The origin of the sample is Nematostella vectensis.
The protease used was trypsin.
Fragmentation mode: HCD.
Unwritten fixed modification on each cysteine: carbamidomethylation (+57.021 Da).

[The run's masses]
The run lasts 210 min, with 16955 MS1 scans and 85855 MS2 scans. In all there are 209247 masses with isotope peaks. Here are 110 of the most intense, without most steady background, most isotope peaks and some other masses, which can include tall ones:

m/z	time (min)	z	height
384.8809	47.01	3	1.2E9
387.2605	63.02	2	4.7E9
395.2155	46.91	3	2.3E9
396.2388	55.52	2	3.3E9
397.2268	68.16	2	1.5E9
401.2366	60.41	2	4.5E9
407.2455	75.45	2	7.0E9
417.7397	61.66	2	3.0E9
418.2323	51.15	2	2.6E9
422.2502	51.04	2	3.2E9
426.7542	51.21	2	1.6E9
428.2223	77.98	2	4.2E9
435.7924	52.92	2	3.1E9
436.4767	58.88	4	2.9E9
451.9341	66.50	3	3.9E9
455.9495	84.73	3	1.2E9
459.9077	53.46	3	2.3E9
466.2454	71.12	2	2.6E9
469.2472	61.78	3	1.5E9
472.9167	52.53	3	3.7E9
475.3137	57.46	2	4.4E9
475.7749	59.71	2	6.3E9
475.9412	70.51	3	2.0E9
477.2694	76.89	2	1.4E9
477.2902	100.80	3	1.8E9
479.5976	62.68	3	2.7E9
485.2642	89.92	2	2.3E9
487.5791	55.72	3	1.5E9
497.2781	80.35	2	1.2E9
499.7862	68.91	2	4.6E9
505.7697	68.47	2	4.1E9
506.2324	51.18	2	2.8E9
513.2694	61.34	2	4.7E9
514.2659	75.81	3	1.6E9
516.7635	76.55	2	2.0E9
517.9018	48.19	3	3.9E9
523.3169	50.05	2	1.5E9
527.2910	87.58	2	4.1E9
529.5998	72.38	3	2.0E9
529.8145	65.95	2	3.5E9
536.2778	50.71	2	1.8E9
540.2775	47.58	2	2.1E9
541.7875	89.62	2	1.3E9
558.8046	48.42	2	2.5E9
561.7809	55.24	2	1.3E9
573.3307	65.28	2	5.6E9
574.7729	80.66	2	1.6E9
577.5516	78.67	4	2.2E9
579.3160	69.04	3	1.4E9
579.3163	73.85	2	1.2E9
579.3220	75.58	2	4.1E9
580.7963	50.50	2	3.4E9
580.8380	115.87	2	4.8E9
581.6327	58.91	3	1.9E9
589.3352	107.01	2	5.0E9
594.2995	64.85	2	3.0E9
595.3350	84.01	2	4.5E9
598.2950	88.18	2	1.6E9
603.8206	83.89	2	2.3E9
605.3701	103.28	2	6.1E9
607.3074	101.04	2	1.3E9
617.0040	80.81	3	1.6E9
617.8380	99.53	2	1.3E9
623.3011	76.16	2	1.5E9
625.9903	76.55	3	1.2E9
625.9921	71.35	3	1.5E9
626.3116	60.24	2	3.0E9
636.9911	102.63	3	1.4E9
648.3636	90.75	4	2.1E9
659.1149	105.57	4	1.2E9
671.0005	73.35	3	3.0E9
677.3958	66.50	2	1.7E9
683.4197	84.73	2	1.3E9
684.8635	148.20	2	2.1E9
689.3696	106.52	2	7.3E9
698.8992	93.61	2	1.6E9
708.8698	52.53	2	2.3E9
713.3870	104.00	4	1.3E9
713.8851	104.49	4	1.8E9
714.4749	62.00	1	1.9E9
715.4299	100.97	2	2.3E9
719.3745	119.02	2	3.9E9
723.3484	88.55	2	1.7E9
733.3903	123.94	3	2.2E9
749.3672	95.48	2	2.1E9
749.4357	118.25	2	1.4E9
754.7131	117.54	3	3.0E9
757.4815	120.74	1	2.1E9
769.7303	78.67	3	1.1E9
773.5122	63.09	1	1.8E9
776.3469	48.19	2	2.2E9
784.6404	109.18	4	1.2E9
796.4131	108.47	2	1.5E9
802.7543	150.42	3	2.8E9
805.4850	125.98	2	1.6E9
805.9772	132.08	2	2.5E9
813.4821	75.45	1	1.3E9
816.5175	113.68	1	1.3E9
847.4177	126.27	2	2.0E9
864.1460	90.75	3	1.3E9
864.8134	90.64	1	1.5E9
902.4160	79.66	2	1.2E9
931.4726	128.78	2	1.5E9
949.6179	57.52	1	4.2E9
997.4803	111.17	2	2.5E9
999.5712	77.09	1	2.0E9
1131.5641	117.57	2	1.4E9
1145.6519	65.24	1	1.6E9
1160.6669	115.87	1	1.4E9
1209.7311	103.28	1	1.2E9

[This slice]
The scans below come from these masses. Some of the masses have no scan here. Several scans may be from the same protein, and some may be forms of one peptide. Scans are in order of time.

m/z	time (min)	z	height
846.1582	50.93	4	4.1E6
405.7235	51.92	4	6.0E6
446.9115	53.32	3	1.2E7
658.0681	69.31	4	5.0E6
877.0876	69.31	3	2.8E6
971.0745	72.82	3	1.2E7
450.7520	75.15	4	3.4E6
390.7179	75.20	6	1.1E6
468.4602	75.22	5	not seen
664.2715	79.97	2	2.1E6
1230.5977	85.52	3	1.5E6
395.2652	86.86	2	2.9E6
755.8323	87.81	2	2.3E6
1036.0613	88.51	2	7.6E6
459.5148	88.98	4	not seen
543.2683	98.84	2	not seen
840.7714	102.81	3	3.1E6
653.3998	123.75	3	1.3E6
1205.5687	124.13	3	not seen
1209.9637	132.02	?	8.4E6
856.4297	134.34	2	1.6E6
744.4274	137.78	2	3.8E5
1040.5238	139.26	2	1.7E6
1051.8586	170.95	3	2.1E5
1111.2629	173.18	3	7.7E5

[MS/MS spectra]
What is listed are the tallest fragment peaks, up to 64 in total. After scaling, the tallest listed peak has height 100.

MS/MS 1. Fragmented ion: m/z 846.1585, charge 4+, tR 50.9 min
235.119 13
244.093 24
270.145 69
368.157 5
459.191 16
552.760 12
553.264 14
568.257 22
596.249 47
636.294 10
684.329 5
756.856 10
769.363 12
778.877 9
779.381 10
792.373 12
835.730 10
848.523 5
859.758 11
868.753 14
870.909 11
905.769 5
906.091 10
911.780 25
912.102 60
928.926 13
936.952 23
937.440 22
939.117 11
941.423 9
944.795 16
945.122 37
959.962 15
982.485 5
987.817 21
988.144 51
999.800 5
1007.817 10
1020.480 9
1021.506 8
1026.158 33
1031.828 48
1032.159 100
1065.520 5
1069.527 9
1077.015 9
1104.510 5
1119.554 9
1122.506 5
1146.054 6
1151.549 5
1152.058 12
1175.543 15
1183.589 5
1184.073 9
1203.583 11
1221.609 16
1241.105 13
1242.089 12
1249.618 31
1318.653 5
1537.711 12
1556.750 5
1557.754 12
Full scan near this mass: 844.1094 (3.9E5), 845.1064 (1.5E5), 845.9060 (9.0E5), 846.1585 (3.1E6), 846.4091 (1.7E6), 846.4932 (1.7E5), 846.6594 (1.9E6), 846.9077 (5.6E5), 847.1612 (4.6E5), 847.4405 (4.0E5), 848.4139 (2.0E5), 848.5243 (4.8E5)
Call: TSVPMTEHPVTQTVPTHPHQPHHTNVEVEN as its M+1 isotope
ID confidence: 90%
Runners-up: none in contention
From: cAMP-regulated phosphoprotein 19 (NEMVEDRAFT_v1g247595, A7SV53)
Peaks accounted for: y2-H2O 244.093; b3-H2O 270.145; internal TEH 368.157; internal PMTE 459.191; internal PMTEH 596.249; y13++ 769.363; b23+++ 859.758; y16++ 936.952; y8 941.423; y27+++ 1031.828; y27+++ iso1 1032.159; y20++ 1151.549; b21++ 1152.058; y10 1175.543; y22-NH3++ 1241.105; y22++ 1249.618; y13 1537.711

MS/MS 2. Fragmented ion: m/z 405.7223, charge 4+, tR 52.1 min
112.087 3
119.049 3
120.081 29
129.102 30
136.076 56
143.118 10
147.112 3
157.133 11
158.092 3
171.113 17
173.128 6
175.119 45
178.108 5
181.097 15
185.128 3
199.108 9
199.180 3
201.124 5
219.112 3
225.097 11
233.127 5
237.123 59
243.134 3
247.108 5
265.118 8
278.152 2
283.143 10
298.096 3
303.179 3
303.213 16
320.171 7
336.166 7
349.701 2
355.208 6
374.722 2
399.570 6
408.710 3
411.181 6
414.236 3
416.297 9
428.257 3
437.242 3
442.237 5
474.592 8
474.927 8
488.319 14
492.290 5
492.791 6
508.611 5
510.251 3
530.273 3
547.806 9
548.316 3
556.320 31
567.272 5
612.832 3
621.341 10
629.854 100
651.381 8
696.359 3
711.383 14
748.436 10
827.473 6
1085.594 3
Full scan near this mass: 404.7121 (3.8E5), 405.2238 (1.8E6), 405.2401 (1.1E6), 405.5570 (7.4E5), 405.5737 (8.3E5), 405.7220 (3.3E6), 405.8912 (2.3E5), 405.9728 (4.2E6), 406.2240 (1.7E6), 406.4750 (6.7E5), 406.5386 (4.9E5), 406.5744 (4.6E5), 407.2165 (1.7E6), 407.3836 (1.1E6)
Call: PTYFQRPENALKR
ID confidence: 99%
Runners-up: none in contention
From: Eukaryotic translation initiation factor 3 subunit A (v1g190699, A7SK48)
Peaks accounted for: Imm-R-NH3 112.087; Imm-F 120.081; Imm-Y 136.076; internal AL-CO 157.133; y1-NH3 158.092; a2 171.113; y1 175.119; b2-H2O 181.097; internal AL 185.128; b2 199.108; internal TY-CO 237.123; internal TY-H2O 247.108; internal TY 265.118; y2 303.213; y7++ 414.236; y3 416.297; y11+++ 474.592; y11+++ iso1 474.927; y8++ 492.290; y8++ iso1 492.791; b8++ 510.251; y9-NH3++ 547.806; y9++ 556.320; b9++ 567.272; y10-NH3++ 621.341; y10++ 629.854; y11++ 711.383; y7 827.473

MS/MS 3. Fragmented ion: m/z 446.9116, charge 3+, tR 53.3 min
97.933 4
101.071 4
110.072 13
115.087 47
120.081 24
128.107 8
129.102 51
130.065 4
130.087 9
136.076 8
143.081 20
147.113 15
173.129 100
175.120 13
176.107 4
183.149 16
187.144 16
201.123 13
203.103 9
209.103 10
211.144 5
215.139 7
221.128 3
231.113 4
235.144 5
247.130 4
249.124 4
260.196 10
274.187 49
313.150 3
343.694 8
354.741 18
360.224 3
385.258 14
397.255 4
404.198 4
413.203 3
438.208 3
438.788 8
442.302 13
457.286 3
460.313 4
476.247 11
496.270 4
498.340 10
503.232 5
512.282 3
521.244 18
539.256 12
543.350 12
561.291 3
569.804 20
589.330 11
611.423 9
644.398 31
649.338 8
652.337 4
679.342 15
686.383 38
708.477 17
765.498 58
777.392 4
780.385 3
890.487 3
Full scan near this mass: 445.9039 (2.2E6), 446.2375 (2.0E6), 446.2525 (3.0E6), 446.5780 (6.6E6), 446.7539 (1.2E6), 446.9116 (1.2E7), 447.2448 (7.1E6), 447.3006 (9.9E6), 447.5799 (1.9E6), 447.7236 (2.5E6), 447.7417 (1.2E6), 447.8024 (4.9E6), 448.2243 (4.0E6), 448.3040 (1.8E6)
Call: SIFTIQHDHIK
ID confidence: 99%
Runners-up: none in contention
From: Eukaryotic translation initiation factor 3 subunit A (v1g190699, A7SK48)
Peaks accounted for: Imm-Q 101.071; Imm-H 110.072; Imm-F 120.081; y1-H2O 129.102; y1-NH3 130.087; y1 147.113; a2 173.129; b2 201.123; y2 260.196; y3 397.255; y8++ 496.270; internal HDHI 503.232; y4 512.282; y9-NH3++ 561.291; y9++ 569.804; y5 649.338; y6 777.392; y7 890.487

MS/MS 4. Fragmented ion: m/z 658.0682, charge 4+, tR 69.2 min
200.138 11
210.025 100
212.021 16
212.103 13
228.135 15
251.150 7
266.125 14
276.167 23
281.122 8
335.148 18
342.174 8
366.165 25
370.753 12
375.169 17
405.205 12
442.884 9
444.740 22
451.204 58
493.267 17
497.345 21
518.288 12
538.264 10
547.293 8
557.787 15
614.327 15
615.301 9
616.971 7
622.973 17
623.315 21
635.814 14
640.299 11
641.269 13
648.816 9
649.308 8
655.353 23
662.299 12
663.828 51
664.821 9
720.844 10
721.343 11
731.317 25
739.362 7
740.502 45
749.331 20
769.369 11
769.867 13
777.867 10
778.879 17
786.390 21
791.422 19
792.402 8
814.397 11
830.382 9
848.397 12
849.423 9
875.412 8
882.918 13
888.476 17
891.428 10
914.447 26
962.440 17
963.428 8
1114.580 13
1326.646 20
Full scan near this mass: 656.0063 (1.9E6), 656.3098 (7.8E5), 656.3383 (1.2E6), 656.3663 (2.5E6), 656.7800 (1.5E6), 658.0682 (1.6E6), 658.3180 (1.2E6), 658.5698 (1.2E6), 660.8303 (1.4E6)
Call: HQGQPNSVNLNNPDSIQMHLETR
ID confidence: 99%
Runners-up: none in contention
From: Eukaryotic translation initiation factor 3 subunit A (v1g190699, A7SK48)
Peaks accounted for: internal NL-CO 200.138; internal PN 212.103; internal NL 228.135; internal HL 251.150; b2 266.125; y2 276.167; internal NLN 342.174; b7-H2O++ 366.165; b7++ 375.169; y3 405.205; y11+++ 442.884; b4 451.204; y4 518.288; b10++ 538.264; y9++ 557.787; y10++ 615.301; y5 655.353; b6 662.299; y11++ 663.828; y12++ 720.844; y12++ iso1 721.343; b7-H2O 731.317; b7 749.331; y6-NH3 769.369; y13++ 777.867; y6 786.390; b8-H2O 830.382; b8 848.397; y15-NH3++ 882.918; y15++ 891.428; y7 914.447; b9 962.440; y9 1114.580; y11 1326.646

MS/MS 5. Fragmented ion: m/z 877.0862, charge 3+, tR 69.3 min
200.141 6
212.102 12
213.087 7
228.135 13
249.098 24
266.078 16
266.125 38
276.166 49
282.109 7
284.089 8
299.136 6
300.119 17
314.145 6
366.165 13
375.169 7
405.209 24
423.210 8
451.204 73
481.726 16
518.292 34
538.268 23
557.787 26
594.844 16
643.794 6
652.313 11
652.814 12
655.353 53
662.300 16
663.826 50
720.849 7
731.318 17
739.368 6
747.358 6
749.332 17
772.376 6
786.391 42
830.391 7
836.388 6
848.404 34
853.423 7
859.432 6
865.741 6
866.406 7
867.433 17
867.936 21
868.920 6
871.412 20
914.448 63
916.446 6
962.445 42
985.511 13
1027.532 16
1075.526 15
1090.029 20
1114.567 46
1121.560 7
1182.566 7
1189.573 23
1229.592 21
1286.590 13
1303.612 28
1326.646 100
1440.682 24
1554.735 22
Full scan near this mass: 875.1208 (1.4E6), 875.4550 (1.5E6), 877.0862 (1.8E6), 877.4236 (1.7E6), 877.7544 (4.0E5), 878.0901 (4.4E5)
The same neutral mass as scan 4, at another charge and at about the same time. Recurring here: scan 4's y5, y6, y7, y9, y9++, y11, y11++ and y12++.
Call: HQGQPNSVNLNNPDSIQMHLETR
ID confidence: 99%
Runners-up: none in contention
From: Eukaryotic translation initiation factor 3 subunit A (v1g190699, A7SK48)
Peaks accounted for: internal NL-CO 200.141; internal PN 212.102; internal PD 213.087; internal NL 228.135; b2-NH3 249.098; b2 266.125; y2 276.166; internal PDS-H2O 282.109; internal PNS 299.136; internal PDS 300.119; internal QGQ 314.145; b7-H2O++ 366.165; b7++ 375.169; y3 405.209; a4 423.210; b4 451.204; b9++ 481.726; y4 518.292; b10++ 538.268; y9++ 557.787; b12-NH3++ 643.794; b12++ 652.313; b12++ iso1 652.814; y5 655.353; b6 662.300; y11++ 663.826; y12++ 720.849; b7-H2O 731.318; b7 749.332; y6 786.391; b8-H2O 830.391; b8 848.404; prec-NH3+++ 871.412; y7 914.448; b9 962.445; y8 1027.532; b10 1075.526; y19++ 1090.029; y9 1114.567; y21++ 1182.566; b11 1189.573; y10 1229.592; b12-NH3 1286.590; b12 1303.612; y11 1326.646; y12 1440.682; y13 1554.735

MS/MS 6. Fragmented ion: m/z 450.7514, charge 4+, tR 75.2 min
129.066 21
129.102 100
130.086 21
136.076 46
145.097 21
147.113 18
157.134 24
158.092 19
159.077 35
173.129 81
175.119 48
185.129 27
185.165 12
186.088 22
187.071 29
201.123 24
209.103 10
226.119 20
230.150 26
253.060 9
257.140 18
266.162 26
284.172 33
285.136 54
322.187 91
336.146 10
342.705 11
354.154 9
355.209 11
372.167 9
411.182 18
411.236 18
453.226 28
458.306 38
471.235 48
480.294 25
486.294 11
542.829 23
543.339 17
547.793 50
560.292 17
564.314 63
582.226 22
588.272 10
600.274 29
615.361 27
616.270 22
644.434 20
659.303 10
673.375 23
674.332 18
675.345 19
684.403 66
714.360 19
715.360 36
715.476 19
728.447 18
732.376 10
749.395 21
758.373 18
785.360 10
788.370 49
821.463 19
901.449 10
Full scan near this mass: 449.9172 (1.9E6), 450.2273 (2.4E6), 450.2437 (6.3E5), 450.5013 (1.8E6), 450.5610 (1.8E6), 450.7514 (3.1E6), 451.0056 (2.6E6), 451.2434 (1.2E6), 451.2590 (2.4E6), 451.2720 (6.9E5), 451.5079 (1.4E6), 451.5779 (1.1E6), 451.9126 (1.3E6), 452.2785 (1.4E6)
Call: NTRDEVLDKIFLAHK as its M+1 isotope
ID confidence: 90%
Runners-up: none in contention
From: Steroid 21-hydroxylase (NEMVEDRAFT_v1g164939, A7S0I4)
Peaks accounted for: y1-H2O 129.102; y1-NH3 130.086; y1 147.113; y2-H2O 266.162; y2 284.172; y3 355.209; y9++ 542.829; a5 588.272; y5 615.361; b5 616.270; y6 728.447

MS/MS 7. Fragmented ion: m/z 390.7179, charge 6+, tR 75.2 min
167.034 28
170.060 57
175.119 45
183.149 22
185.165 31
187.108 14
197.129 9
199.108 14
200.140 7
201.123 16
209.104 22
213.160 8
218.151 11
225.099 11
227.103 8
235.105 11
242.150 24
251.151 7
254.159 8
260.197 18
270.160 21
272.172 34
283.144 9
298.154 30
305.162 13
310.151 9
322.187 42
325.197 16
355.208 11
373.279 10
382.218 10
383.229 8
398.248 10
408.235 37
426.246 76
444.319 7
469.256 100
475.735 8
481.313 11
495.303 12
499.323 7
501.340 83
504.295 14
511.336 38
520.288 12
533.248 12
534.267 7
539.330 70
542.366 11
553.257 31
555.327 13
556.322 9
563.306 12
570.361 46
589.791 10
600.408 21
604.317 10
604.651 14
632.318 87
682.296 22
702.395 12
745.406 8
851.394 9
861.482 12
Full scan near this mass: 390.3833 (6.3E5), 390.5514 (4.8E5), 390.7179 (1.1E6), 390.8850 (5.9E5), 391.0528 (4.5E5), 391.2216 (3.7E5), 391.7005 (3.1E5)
Call: VLWKPLTAHLLDVCQHAHAK as its M+2 isotope
ID confidence: 99%
Runners-up: none in contention
From: Protein MON2 homolog (NEMVEDRAFT_v1g175414, A7SXQ8)
Peaks accounted for: a2 185.165; y2-H2O 200.140; y2-NH3 201.123; b2 213.160; y2 218.151; y3 355.208; y4-H2O 408.235; y4 426.246; y8++ 475.735; y9++ 533.248; y14+++ 534.267; y5 563.306; y10++ 589.791; y16+++ 604.317; y16+++ iso1 604.651; y7 851.394

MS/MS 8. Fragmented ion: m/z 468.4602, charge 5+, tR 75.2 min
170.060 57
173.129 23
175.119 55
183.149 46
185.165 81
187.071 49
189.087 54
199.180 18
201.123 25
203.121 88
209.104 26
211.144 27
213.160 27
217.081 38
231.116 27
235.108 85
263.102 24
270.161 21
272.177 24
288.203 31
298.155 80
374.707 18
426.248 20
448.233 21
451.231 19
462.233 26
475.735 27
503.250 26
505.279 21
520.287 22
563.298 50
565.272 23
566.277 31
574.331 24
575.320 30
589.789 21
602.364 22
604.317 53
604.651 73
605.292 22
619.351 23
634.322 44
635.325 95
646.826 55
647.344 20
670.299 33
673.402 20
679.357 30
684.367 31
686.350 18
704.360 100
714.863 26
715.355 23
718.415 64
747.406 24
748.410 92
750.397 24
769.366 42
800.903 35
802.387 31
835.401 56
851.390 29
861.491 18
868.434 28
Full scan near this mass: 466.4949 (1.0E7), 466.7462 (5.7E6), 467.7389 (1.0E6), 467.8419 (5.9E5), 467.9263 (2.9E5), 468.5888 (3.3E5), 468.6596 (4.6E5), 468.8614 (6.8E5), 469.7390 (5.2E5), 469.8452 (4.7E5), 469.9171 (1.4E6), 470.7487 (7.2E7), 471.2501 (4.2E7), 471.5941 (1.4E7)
Call: VLWKPLTAHLLDVCQHAHAK as its M+1 isotope
ID confidence: 90%
Runners-up: none in contention
From: Protein MON2 homolog (NEMVEDRAFT_v1g175414, A7SXQ8)
Peaks accounted for: a2 185.165; y2-NH3 201.123; b2 213.160; y4 426.248; y8++ 475.735; y5 563.298; y10++ 589.789; y16+++ 604.317; y16+++ iso1 604.651; y12++ 714.863; y14++ 800.903; y7 851.390

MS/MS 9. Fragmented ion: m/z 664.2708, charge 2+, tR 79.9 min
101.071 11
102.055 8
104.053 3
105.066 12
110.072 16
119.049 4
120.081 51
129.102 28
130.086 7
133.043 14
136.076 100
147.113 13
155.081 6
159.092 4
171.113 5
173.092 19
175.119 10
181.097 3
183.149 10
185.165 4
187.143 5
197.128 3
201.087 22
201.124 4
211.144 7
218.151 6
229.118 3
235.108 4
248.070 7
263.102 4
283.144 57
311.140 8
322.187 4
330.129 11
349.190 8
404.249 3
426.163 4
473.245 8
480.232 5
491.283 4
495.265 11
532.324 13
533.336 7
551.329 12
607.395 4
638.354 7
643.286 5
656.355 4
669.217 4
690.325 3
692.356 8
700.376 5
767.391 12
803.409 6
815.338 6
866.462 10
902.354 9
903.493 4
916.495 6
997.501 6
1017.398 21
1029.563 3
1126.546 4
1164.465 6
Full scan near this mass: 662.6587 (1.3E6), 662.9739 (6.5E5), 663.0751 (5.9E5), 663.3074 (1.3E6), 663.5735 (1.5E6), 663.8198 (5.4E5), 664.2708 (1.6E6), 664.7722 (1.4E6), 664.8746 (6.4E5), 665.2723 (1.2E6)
Call: YFDSGDYMMAK
ID confidence: 99%
Runners-up: none in contention
From: cAMP-regulated phosphoprotein 19 (NEMVEDRAFT_v1g247595, A7SV53)
Peaks accounted for: Imm-M 104.053; Imm-F 120.081; y1-H2O 129.102; y1-NH3 130.086; Imm-Y 136.076; y1 147.113; y2-NH3 201.124; y2 218.151; internal FD-CO 235.108; internal FD 263.102; a2 283.144; b2 311.140; y3 349.190; b3 426.163; y4 480.232; y5 643.286; y7 815.338; y9 1017.398; y10 1164.465

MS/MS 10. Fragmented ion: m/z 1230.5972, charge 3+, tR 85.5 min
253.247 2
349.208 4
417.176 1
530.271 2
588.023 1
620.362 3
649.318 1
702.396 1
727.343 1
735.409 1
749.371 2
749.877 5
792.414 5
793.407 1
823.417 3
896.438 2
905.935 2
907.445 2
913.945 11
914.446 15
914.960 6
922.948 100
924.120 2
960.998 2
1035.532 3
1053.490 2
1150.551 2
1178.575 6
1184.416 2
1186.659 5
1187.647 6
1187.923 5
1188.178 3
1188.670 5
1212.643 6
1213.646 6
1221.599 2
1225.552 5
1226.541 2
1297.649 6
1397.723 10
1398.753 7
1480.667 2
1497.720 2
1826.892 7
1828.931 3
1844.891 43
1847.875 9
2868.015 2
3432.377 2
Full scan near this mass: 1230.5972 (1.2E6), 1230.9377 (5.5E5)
Call: none found

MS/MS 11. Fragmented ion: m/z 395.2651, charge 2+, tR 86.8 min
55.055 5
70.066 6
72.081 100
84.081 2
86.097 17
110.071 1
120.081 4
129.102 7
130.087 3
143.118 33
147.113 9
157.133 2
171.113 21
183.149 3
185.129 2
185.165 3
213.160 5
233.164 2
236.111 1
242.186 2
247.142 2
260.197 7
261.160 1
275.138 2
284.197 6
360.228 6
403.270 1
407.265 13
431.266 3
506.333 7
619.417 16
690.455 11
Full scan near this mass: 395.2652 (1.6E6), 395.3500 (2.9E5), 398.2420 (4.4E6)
Call: VALVFLK
ID confidence: 98%
Runners-up: none in contention
From: Eukaryotic translation initiation factor 3 subunit A (v1g190699, A7SK48)
Peaks accounted for: Imm-V 72.081; Imm-K-NH3 84.081; Imm-L/I 86.097; Imm-F 120.081; y1-H2O 129.102; y1-NH3 130.087; a2 143.118; y1 147.113; internal AL-CO 157.133; b2 171.113; internal AL 185.129; internal LV-CO 185.165; internal LV 213.160; internal FL-CO 233.164; y2-H2O 242.186; internal VF 247.142; y2 260.197; internal FL 261.160; b3 284.197; internal LVF 360.228; y3 407.265; internal ALVF 431.266; y4 506.333; y5 619.417; y6 690.455

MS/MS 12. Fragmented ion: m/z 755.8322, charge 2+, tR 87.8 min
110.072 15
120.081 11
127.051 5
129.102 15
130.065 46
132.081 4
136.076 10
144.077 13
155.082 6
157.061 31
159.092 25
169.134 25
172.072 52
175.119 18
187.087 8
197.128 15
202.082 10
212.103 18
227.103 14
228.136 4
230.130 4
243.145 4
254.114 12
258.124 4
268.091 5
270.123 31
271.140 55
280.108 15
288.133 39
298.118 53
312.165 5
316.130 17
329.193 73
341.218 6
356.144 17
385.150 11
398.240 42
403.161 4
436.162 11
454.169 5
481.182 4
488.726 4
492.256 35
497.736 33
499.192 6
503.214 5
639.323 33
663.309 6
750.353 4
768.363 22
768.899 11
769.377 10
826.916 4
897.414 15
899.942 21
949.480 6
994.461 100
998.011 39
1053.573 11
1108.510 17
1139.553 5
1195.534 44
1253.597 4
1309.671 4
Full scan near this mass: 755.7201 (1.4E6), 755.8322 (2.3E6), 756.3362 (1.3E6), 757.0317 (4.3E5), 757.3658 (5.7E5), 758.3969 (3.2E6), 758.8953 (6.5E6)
Call: EWSNPEEFYPGR
ID confidence: 99%
Runners-up: none in contention
From: Steroid 21-hydroxylase (NEMVEDRAFT_v1g164939, A7S0I4)
Peaks accounted for: Imm-F 120.081; Imm-Y 136.076; internal PG 155.082; Imm-W 159.092; y1 175.119; internal SN 202.082; internal NP 212.103; internal PE 227.103; a2 288.133; b2-H2O 298.118; y3-NH3 312.165; b2 316.130; y3 329.193; internal PEE 356.144; b3-H2O 385.150; b3 403.161; y8-H2O++ 488.726; y4 492.256; y8++ 497.736; b4-H2O 499.192; internal PEEF 503.214; y5 639.323; y6-H2O 750.353; y6 768.363; y7 897.414; y8 994.461; y9 1108.510; y10 1195.534

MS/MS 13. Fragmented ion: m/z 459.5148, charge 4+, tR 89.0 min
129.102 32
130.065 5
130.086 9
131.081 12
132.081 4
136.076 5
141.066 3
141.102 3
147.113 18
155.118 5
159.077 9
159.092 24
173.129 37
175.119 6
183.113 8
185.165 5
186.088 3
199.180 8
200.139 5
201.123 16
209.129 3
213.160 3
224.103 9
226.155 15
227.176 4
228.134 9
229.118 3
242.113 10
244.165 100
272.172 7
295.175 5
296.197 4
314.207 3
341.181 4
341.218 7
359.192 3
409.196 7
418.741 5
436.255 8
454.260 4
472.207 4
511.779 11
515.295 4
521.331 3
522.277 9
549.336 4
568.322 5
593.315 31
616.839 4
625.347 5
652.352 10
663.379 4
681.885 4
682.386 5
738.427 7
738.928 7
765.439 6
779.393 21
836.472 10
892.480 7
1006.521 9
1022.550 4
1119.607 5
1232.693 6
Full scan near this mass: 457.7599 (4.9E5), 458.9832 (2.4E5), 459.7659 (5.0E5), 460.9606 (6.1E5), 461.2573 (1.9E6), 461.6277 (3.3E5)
Call: GTTVLLNLWAIHRDPK as its M+1 isotope
ID confidence: 99%
Runners-up: none in contention
From: Steroid 21-hydroxylase (NEMVEDRAFT_v1g164939, A7S0I4)
Peaks accounted for: y1-H2O 129.102; y1-NH3 130.086; a2 131.081; b2-H2O 141.066; y1 147.113; b2 159.077; Imm-W 159.092; internal TV-CO 173.129; internal TV-H2O 183.113; internal VL-CO 185.165; internal LL-CO 199.180; internal LN-CO 200.139; internal TV 201.123; internal VL 213.160; y2-H2O 226.155; internal LL 227.176; internal LN 228.134; b3-H2O 242.113; y2 244.165; internal TVL-H2O 296.197; internal TVL 314.207; b4-H2O 341.181; internal LLN 341.218; b4 359.192; internal HRD 409.196; y7++ 418.741; y8++ 511.779; y4 515.295; internal IHRD 522.277; y9++ 568.322; y10++ 625.347; y5 652.352; y11++ 681.885; y11++ iso1 682.386; b13++ 738.427; b13++ iso1 738.928; y6 765.439; y7 836.472; y8 1022.550

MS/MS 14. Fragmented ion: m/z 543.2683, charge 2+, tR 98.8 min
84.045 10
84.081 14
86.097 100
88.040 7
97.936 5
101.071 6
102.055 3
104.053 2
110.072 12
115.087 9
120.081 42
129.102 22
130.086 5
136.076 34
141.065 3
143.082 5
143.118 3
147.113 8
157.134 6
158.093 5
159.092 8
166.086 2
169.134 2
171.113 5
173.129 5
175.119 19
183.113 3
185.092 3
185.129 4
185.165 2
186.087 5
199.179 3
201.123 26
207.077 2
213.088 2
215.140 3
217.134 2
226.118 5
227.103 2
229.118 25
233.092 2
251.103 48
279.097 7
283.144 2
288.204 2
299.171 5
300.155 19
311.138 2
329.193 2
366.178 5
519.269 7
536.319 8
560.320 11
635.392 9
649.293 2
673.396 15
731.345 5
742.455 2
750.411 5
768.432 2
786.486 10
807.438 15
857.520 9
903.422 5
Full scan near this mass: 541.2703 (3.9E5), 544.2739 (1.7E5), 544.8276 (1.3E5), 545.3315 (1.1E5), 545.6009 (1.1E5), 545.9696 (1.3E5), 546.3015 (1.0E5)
Call: DYGDVFTLR
ID confidence: 99%
Runners-up: none in contention
From: Steroid 21-hydroxylase (NEMVEDRAFT_v1g164939, A7S0I4)
Peaks accounted for: Imm-L/I 86.097; a1 88.040; Imm-F 120.081; Imm-Y 136.076; y1-NH3 158.093; y1 175.119; internal TL 215.140; a2 251.103; b2 279.097; y2 288.204; y4 536.319; y5 635.392; y6 750.411; y7 807.438

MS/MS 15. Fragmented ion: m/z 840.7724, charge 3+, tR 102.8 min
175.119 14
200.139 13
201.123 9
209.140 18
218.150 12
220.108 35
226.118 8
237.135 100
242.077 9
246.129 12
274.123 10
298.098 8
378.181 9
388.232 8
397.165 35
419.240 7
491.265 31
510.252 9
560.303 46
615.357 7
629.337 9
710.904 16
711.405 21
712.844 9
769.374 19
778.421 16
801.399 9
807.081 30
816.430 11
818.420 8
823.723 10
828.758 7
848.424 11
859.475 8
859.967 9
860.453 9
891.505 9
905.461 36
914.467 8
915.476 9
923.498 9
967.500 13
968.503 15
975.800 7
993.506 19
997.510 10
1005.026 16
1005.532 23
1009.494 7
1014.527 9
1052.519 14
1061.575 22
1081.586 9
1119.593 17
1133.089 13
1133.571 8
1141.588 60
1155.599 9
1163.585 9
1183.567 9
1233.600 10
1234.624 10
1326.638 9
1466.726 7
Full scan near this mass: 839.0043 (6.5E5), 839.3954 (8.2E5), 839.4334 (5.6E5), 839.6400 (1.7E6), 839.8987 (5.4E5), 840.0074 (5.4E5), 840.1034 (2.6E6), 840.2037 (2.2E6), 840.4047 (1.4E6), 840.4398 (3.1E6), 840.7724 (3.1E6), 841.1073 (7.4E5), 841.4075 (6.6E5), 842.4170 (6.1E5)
Call: VHCLYQLLEKDFRPLDLCAK as its M+2 isotope
ID confidence: 99%
Runners-up: none in contention
From: Eukaryotic translation initiation factor 3 subunit A (v1g190699, A7SK48)
Peaks accounted for: y2-H2O 200.139; y2-NH3 201.123; a2 209.140; y2 218.150; b2 237.135; internal CL-CO 246.129; internal CL 274.123; internal HC 298.098; y3 378.181; b3 397.165; y4 491.265; b4 510.252; y9++ 560.303; y19+++ 807.081; y7 816.430; y14++ 859.475; y15++ 923.498; y16++ 1005.026; y16++ iso1 1005.532; b16++ 1014.527; y17++ 1061.575; y9 1119.593; y18++ 1141.588; y10 1234.624

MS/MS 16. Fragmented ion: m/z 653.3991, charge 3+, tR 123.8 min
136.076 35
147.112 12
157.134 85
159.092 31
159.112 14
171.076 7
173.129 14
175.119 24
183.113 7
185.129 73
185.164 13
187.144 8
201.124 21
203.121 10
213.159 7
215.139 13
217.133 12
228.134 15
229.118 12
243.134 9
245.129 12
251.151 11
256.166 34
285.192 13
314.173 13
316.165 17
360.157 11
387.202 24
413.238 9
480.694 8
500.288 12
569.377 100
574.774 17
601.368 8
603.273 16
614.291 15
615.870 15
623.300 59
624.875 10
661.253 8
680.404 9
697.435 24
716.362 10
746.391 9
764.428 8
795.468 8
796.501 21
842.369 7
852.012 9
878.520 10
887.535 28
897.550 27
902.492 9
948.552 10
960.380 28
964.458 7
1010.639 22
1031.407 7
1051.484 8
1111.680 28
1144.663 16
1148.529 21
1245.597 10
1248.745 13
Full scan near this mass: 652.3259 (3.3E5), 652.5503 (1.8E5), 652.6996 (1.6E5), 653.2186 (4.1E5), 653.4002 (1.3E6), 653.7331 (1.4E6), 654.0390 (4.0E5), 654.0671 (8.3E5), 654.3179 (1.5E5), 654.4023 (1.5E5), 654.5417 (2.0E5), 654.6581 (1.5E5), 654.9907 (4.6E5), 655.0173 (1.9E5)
Call: ALALEVLHTLTVQPALLR
ID confidence: 99%
Runners-up: none in contention
From: Protein MON2 homolog (NEMVEDRAFT_v1g175414, A7SXQ8)
Peaks accounted for: a2 157.134; internal TV-CO 173.129; y1 175.119; internal TV-H2O 183.113; b2 185.129; internal VL-CO 185.164; internal TL-CO 187.144; internal TV 201.124; internal VL 213.159; internal TL 215.139; internal VQ 228.134; internal EV 229.118; internal LE 243.134; internal LH 251.151; b3 256.166; y5++ 285.192; internal ALE 314.173; internal ALEV 413.238; y5 569.377; y11-H2O++ 615.870; y11++ 624.875; y6-NH3 680.404; y6 697.435; y14++ 795.468; y7 796.501; y15++ 852.012; y16-H2O++ 878.520; y16++ 887.535; y8 897.550; b9 948.552; y9 1010.639; y10 1111.680; b11-H2O 1144.663; y11 1248.745

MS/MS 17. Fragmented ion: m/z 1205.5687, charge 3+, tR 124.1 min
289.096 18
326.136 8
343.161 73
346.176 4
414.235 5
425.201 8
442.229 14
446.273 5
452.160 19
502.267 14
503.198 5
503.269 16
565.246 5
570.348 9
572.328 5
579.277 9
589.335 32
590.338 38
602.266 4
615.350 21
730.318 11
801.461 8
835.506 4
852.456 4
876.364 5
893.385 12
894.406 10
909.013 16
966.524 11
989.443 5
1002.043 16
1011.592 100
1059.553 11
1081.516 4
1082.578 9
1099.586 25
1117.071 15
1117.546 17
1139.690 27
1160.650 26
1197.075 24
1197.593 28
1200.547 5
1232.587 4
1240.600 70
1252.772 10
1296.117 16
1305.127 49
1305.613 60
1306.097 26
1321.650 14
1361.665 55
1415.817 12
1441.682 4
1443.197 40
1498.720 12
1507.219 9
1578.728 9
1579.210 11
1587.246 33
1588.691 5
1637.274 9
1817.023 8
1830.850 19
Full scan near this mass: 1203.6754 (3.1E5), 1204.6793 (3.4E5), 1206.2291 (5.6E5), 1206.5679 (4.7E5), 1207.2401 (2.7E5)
Call: VNEVCQYLESCDDADLCQYIKPIQNIAVTR
ID confidence: 99%
Runners-up: none in contention
From: Eukaryotic translation initiation factor 3 subunit A (v1g190699, A7SK48)
Peaks accounted for: internal CQ 289.096; b3-NH3 326.136; b3 343.161; a4 414.235; b4-NH3 425.201; b4 442.229; y4 446.273; internal CQY 452.160; internal CQYL 565.246; y10++ 570.348; b5 602.266; b6 730.318; y7 801.461; y14++ 852.456; b7-NH3 876.364; b7 893.385; y15++ 909.013; y16++ 966.524; b8-NH3 989.443; y17++ 1002.043; y9 1011.592; y18++ 1059.553; y19++ 1117.071; y10 1139.690; y20++ 1197.075; y21++ 1240.600; y11 1252.772; y22-H2O++ 1296.117; y22++ 1305.127; y23++ 1361.665; y12 1415.817; y24++ 1443.197; y25-NH3++ 1498.720; y25++ 1507.219; y26-NH3++ 1578.728; y26++ 1587.246; y15 1817.023

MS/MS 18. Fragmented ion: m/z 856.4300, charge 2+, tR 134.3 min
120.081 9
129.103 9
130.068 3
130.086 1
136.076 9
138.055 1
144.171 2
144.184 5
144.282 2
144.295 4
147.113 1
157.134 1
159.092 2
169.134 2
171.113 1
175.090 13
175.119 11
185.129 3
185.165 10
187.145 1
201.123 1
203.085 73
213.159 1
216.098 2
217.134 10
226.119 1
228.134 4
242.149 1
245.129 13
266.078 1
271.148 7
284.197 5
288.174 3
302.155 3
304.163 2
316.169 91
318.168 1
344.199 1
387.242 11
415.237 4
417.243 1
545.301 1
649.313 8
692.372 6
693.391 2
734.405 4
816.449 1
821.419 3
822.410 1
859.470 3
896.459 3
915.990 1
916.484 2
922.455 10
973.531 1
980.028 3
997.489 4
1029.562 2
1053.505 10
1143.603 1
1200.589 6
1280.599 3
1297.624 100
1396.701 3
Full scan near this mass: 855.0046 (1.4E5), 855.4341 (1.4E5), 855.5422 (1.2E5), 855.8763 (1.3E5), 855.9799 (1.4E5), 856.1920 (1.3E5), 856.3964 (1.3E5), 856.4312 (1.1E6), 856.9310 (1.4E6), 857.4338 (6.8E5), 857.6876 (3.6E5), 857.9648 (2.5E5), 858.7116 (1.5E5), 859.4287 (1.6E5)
Call: MALVPFMTEFQLER
ID confidence: 99%
Runners-up: none in contention
From: Eukaryotic translation initiation factor 3 subunit A (v1g190699, A7SK48)
Peaks accounted for: Imm-F 120.081; internal AL-CO 157.134; a2 175.090; y1 175.119; internal AL 185.129; internal LV-CO 185.165; b2 203.085; internal LV 213.159; internal PF-CO 217.134; internal QL 242.149; internal PF 245.129; internal ALV 284.197; a3 288.174; y2 304.163; b3 316.169; internal VPF 344.199; a4 387.242; b4 415.237; y3 417.243; y4 545.301; y10++ 649.313; y5 692.372; y6 821.419; y7 922.455; y8 1053.505; y9 1200.589; y10-NH3 1280.599; y10 1297.624; y11 1396.701

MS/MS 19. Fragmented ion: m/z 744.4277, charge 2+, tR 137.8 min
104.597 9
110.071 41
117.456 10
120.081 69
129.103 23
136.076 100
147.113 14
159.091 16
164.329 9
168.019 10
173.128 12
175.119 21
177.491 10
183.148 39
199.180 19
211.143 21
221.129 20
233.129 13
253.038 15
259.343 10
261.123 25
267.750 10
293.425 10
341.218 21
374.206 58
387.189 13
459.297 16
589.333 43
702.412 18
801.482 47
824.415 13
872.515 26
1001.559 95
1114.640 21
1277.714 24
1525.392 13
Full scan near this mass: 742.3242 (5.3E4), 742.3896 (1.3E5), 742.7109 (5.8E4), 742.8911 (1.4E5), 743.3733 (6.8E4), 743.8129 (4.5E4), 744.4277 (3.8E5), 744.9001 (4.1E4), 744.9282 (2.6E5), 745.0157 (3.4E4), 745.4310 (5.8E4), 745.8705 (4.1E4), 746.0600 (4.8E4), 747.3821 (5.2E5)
Call: LPYIEAVIAETLR
ID confidence: 98%
Runners-up: none in contention
From: Steroid 21-hydroxylase (NEMVEDRAFT_v1g164939, A7S0I4)
Peaks accounted for: Imm-Y 136.076; y1 175.119; a2 183.148; b2 211.143; internal PY-CO 233.129; internal PY 261.123; b3 374.206; y5 589.333; y6 702.412; y7 801.482; y8 872.515; y9 1001.559; y10 1114.640; y11 1277.714

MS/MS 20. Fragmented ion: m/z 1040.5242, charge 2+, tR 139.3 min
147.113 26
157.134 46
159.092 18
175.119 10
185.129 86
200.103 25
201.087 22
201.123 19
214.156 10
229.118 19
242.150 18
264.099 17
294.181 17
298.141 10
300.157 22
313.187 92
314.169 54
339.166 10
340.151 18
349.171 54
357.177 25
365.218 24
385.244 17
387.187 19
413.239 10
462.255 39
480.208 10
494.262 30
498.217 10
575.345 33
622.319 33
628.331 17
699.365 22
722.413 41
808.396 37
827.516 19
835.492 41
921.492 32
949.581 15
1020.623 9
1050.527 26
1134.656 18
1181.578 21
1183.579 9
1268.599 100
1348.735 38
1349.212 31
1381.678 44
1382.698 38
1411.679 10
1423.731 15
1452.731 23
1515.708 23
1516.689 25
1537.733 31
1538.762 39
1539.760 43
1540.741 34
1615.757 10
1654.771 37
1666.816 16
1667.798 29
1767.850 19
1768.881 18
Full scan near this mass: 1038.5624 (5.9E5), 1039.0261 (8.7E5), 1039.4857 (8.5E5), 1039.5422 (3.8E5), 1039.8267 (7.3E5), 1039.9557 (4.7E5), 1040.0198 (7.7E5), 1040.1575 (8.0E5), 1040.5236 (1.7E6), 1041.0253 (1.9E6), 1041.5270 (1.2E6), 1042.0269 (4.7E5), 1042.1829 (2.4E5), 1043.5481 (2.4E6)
Call: LAQLDSAISMELWQEAFK
ID confidence: 99%
Runners-up: none in contention
From: Eukaryotic translation initiation factor 3 subunit A (v1g190699, A7SK48)
Peaks accounted for: y1 147.113; a2 157.134; Imm-W 159.092; b2 185.129; internal AQ 200.103; internal EA 201.087; internal IS 201.123; internal QL-CO 214.156; internal LD 229.118; internal QL 242.150; y2 294.181; b3 313.187; internal QLD 357.177; y3 365.218; internal LDSA 387.187; y4 494.262; y5 622.319; b6 628.331; b7 699.365; y6 808.396; y7 921.492; y8 1050.527; y9 1181.578; y10 1268.599; y11 1381.678; y12 1452.731; y13 1539.760; y14 1654.771; y15 1767.850

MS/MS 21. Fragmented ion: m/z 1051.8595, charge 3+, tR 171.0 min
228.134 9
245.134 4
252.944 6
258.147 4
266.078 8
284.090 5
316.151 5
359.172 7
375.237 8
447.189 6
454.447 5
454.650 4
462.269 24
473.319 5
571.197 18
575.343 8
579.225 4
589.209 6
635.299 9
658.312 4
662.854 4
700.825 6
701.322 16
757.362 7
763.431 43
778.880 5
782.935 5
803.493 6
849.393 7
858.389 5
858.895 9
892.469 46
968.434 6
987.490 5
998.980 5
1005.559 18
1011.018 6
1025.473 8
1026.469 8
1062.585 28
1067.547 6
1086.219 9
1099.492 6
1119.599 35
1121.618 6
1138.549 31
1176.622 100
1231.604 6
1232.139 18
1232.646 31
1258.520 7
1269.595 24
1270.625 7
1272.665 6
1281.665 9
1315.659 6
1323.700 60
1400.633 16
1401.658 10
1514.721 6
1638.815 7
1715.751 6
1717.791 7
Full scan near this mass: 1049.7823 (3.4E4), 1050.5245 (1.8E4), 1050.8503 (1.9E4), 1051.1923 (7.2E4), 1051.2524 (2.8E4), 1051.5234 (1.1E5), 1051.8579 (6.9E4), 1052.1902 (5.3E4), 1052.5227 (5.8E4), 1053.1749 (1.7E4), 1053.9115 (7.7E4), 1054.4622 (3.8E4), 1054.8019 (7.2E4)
Call: AVGMVTDDHVIMMLSDIFGGGLESTISSLR as its M+2 isotope
ID confidence: 99%
Runners-up: none in contention
From: Steroid 21-hydroxylase (NEMVEDRAFT_v1g164939, A7S0I4)
Peaks accounted for: b3 228.134; internal VTD 316.151; b4 359.172; y3 375.237; internal MVTD 447.189; y4 462.269; y5 575.343; b12++ 635.299; b13++ 700.825; b13++ iso1 701.322; b14++ 757.362; y7 763.431; b16-H2O++ 849.393; b16++ 858.389; b16++ iso1 858.895; y8 892.469; y19-NH3++ 998.980; y9 1005.559; b10 1025.473; b10 iso1 1026.469; y10 1062.585; y11 1119.599; b11 1138.549; y12 1176.622; b12 1269.595; y13 1323.700; b13 1400.633; y16 1638.815; b16 1715.751

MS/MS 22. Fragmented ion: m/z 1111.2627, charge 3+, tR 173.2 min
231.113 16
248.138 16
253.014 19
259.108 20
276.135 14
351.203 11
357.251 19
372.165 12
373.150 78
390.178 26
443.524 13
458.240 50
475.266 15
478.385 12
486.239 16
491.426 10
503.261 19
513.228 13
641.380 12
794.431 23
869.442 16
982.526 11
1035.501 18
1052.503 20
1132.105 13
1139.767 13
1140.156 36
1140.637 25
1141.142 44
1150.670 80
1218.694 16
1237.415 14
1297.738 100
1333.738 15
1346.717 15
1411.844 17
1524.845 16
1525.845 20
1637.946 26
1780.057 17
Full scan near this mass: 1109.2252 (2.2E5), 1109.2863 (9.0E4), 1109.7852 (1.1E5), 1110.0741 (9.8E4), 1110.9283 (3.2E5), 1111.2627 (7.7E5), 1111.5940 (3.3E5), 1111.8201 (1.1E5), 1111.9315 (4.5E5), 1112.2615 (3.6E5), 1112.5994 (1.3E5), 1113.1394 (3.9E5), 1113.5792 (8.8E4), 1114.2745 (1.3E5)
Call: QFNIYSAEVPVATCILNIFPWLIHFPLK as its M+1 isotope
ID confidence: 70%
Runners-up: QFNIYSAEVPVATCILN(deam)IFPWLIHFPLK (15%)
Either deamidation, or the instrument picked a heavier isotope.
From: Steroid 21-hydroxylase (NEMVEDRAFT_v1g164939, A7S0I4)
Peaks accounted for (first sequence): a2 248.138; b2-NH3 259.108; b2 276.135; y3 357.251; b3-H2O 372.165; b3-NH3 373.150; b3 390.178; a4 475.266; b4-NH3 486.239; b4 503.261; y5 641.380; internal PWLIHF 794.431; b9 1052.503; y19++ 1140.156; y9 1150.670; y10 1297.738; y12 1524.845; y12 iso1 1525.845; y13 1637.946

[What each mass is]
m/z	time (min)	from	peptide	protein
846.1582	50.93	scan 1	TSVPMTEHPVTQTVPTHPHQPHHTNVEVEN as its M+1 isotope	cAMP-regulated phosphoprotein 19 (A7SV53)
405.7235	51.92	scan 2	PTYFQRPENALKR	v1g190699
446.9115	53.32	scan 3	SIFTIQHDHIK	v1g190699
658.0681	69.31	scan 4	HQGQPNSVNLNNPDSIQMHLETR	v1g190699
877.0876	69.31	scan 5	HQGQPNSVNLNNPDSIQMHLETR	v1g190699
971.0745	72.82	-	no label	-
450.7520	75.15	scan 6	NTRDEVLDKIFLAHK as its M+1 isotope	Steroid 21-hydroxylase (A7S0I4)
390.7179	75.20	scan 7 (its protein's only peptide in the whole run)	VLWKPLTAHLLDVCQHAHAK as its M+2 isotope	Protein MON2 homolog (A7SXQ8) (rests on one peptide)
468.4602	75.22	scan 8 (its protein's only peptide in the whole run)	VLWKPLTAHLLDVCQHAHAK as its M+1 isotope	Protein MON2 homolog (A7SXQ8) (rests on one peptide)
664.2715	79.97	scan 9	YFDSGDYMMAK	cAMP-regulated phosphoprotein 19 (A7SV53)
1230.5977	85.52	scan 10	no label	-
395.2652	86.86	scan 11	VALVFLK	v1g190699
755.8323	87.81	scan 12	EWSNPEEFYPGR	Steroid 21-hydroxylase (A7S0I4)
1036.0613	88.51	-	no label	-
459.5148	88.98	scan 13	GTTVLLNLWAIHRDPK as its M+1 isotope	Steroid 21-hydroxylase (A7S0I4)
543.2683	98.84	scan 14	DYGDVFTLR	Steroid 21-hydroxylase (A7S0I4)
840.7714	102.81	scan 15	VHCLYQLLEKDFRPLDLCAK as its M+2 isotope	v1g190699
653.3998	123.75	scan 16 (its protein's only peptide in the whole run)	ALALEVLHTLTVQPALLR	Protein MON2 homolog (A7SXQ8) (rests on one peptide)
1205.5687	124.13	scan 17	VNEVCQYLESCDDADLCQYIKPIQNIAVTR	v1g190699
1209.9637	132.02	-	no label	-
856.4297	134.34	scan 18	MALVPFMTEFQLER	v1g190699
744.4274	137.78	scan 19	LPYIEAVIAETLR	Steroid 21-hydroxylase (A7S0I4)
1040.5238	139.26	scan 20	LAQLDSAISMELWQEAFK	v1g190699
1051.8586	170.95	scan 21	AVGMVTDDHVIMMLSDIFGGGLESTISSLR as its M+2 isotope	Steroid 21-hydroxylase (A7S0I4)
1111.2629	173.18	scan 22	QFNIYSAEVPVATCILNIFPWLIHFPLK as its M+1 isotope (uncertain)	Steroid 21-hydroxylase (A7S0I4)

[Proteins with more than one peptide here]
- Scans 1 and 9: 2 peptides of cAMP-regulated phosphoprotein 19 (NEMVEDRAFT_v1g247595, A7SV53). These scans cover residues 44-54 and 86-115 of its 115 residues.
- Scans 2, 3, 4, 5, 11, 15, 17, 18 and 20: 8 peptides of Eukaryotic translation initiation factor 3 subunit A (v1g190699, A7SK48). These scans cover residues 2-14, 219-259, 287-293, 395-444, 462-475 and 539-549 of its 953 residues.
- Scans 6, 12, 13, 14, 19, 21 and 22: 7 peptides of Steroid 21-hydroxylase (NEMVEDRAFT_v1g164939, A7S0I4). These scans cover residues 38-46, 177-204, 214-228, 257-286, 323-335 and 362-389 of its 472 residues.
- Scans 7, 8 and 16: 2 peptides of Protein MON2 homolog (NEMVEDRAFT_v1g175414, A7SXQ8). These scans cover residues 350-367 and 797-816 of its 1691 residues.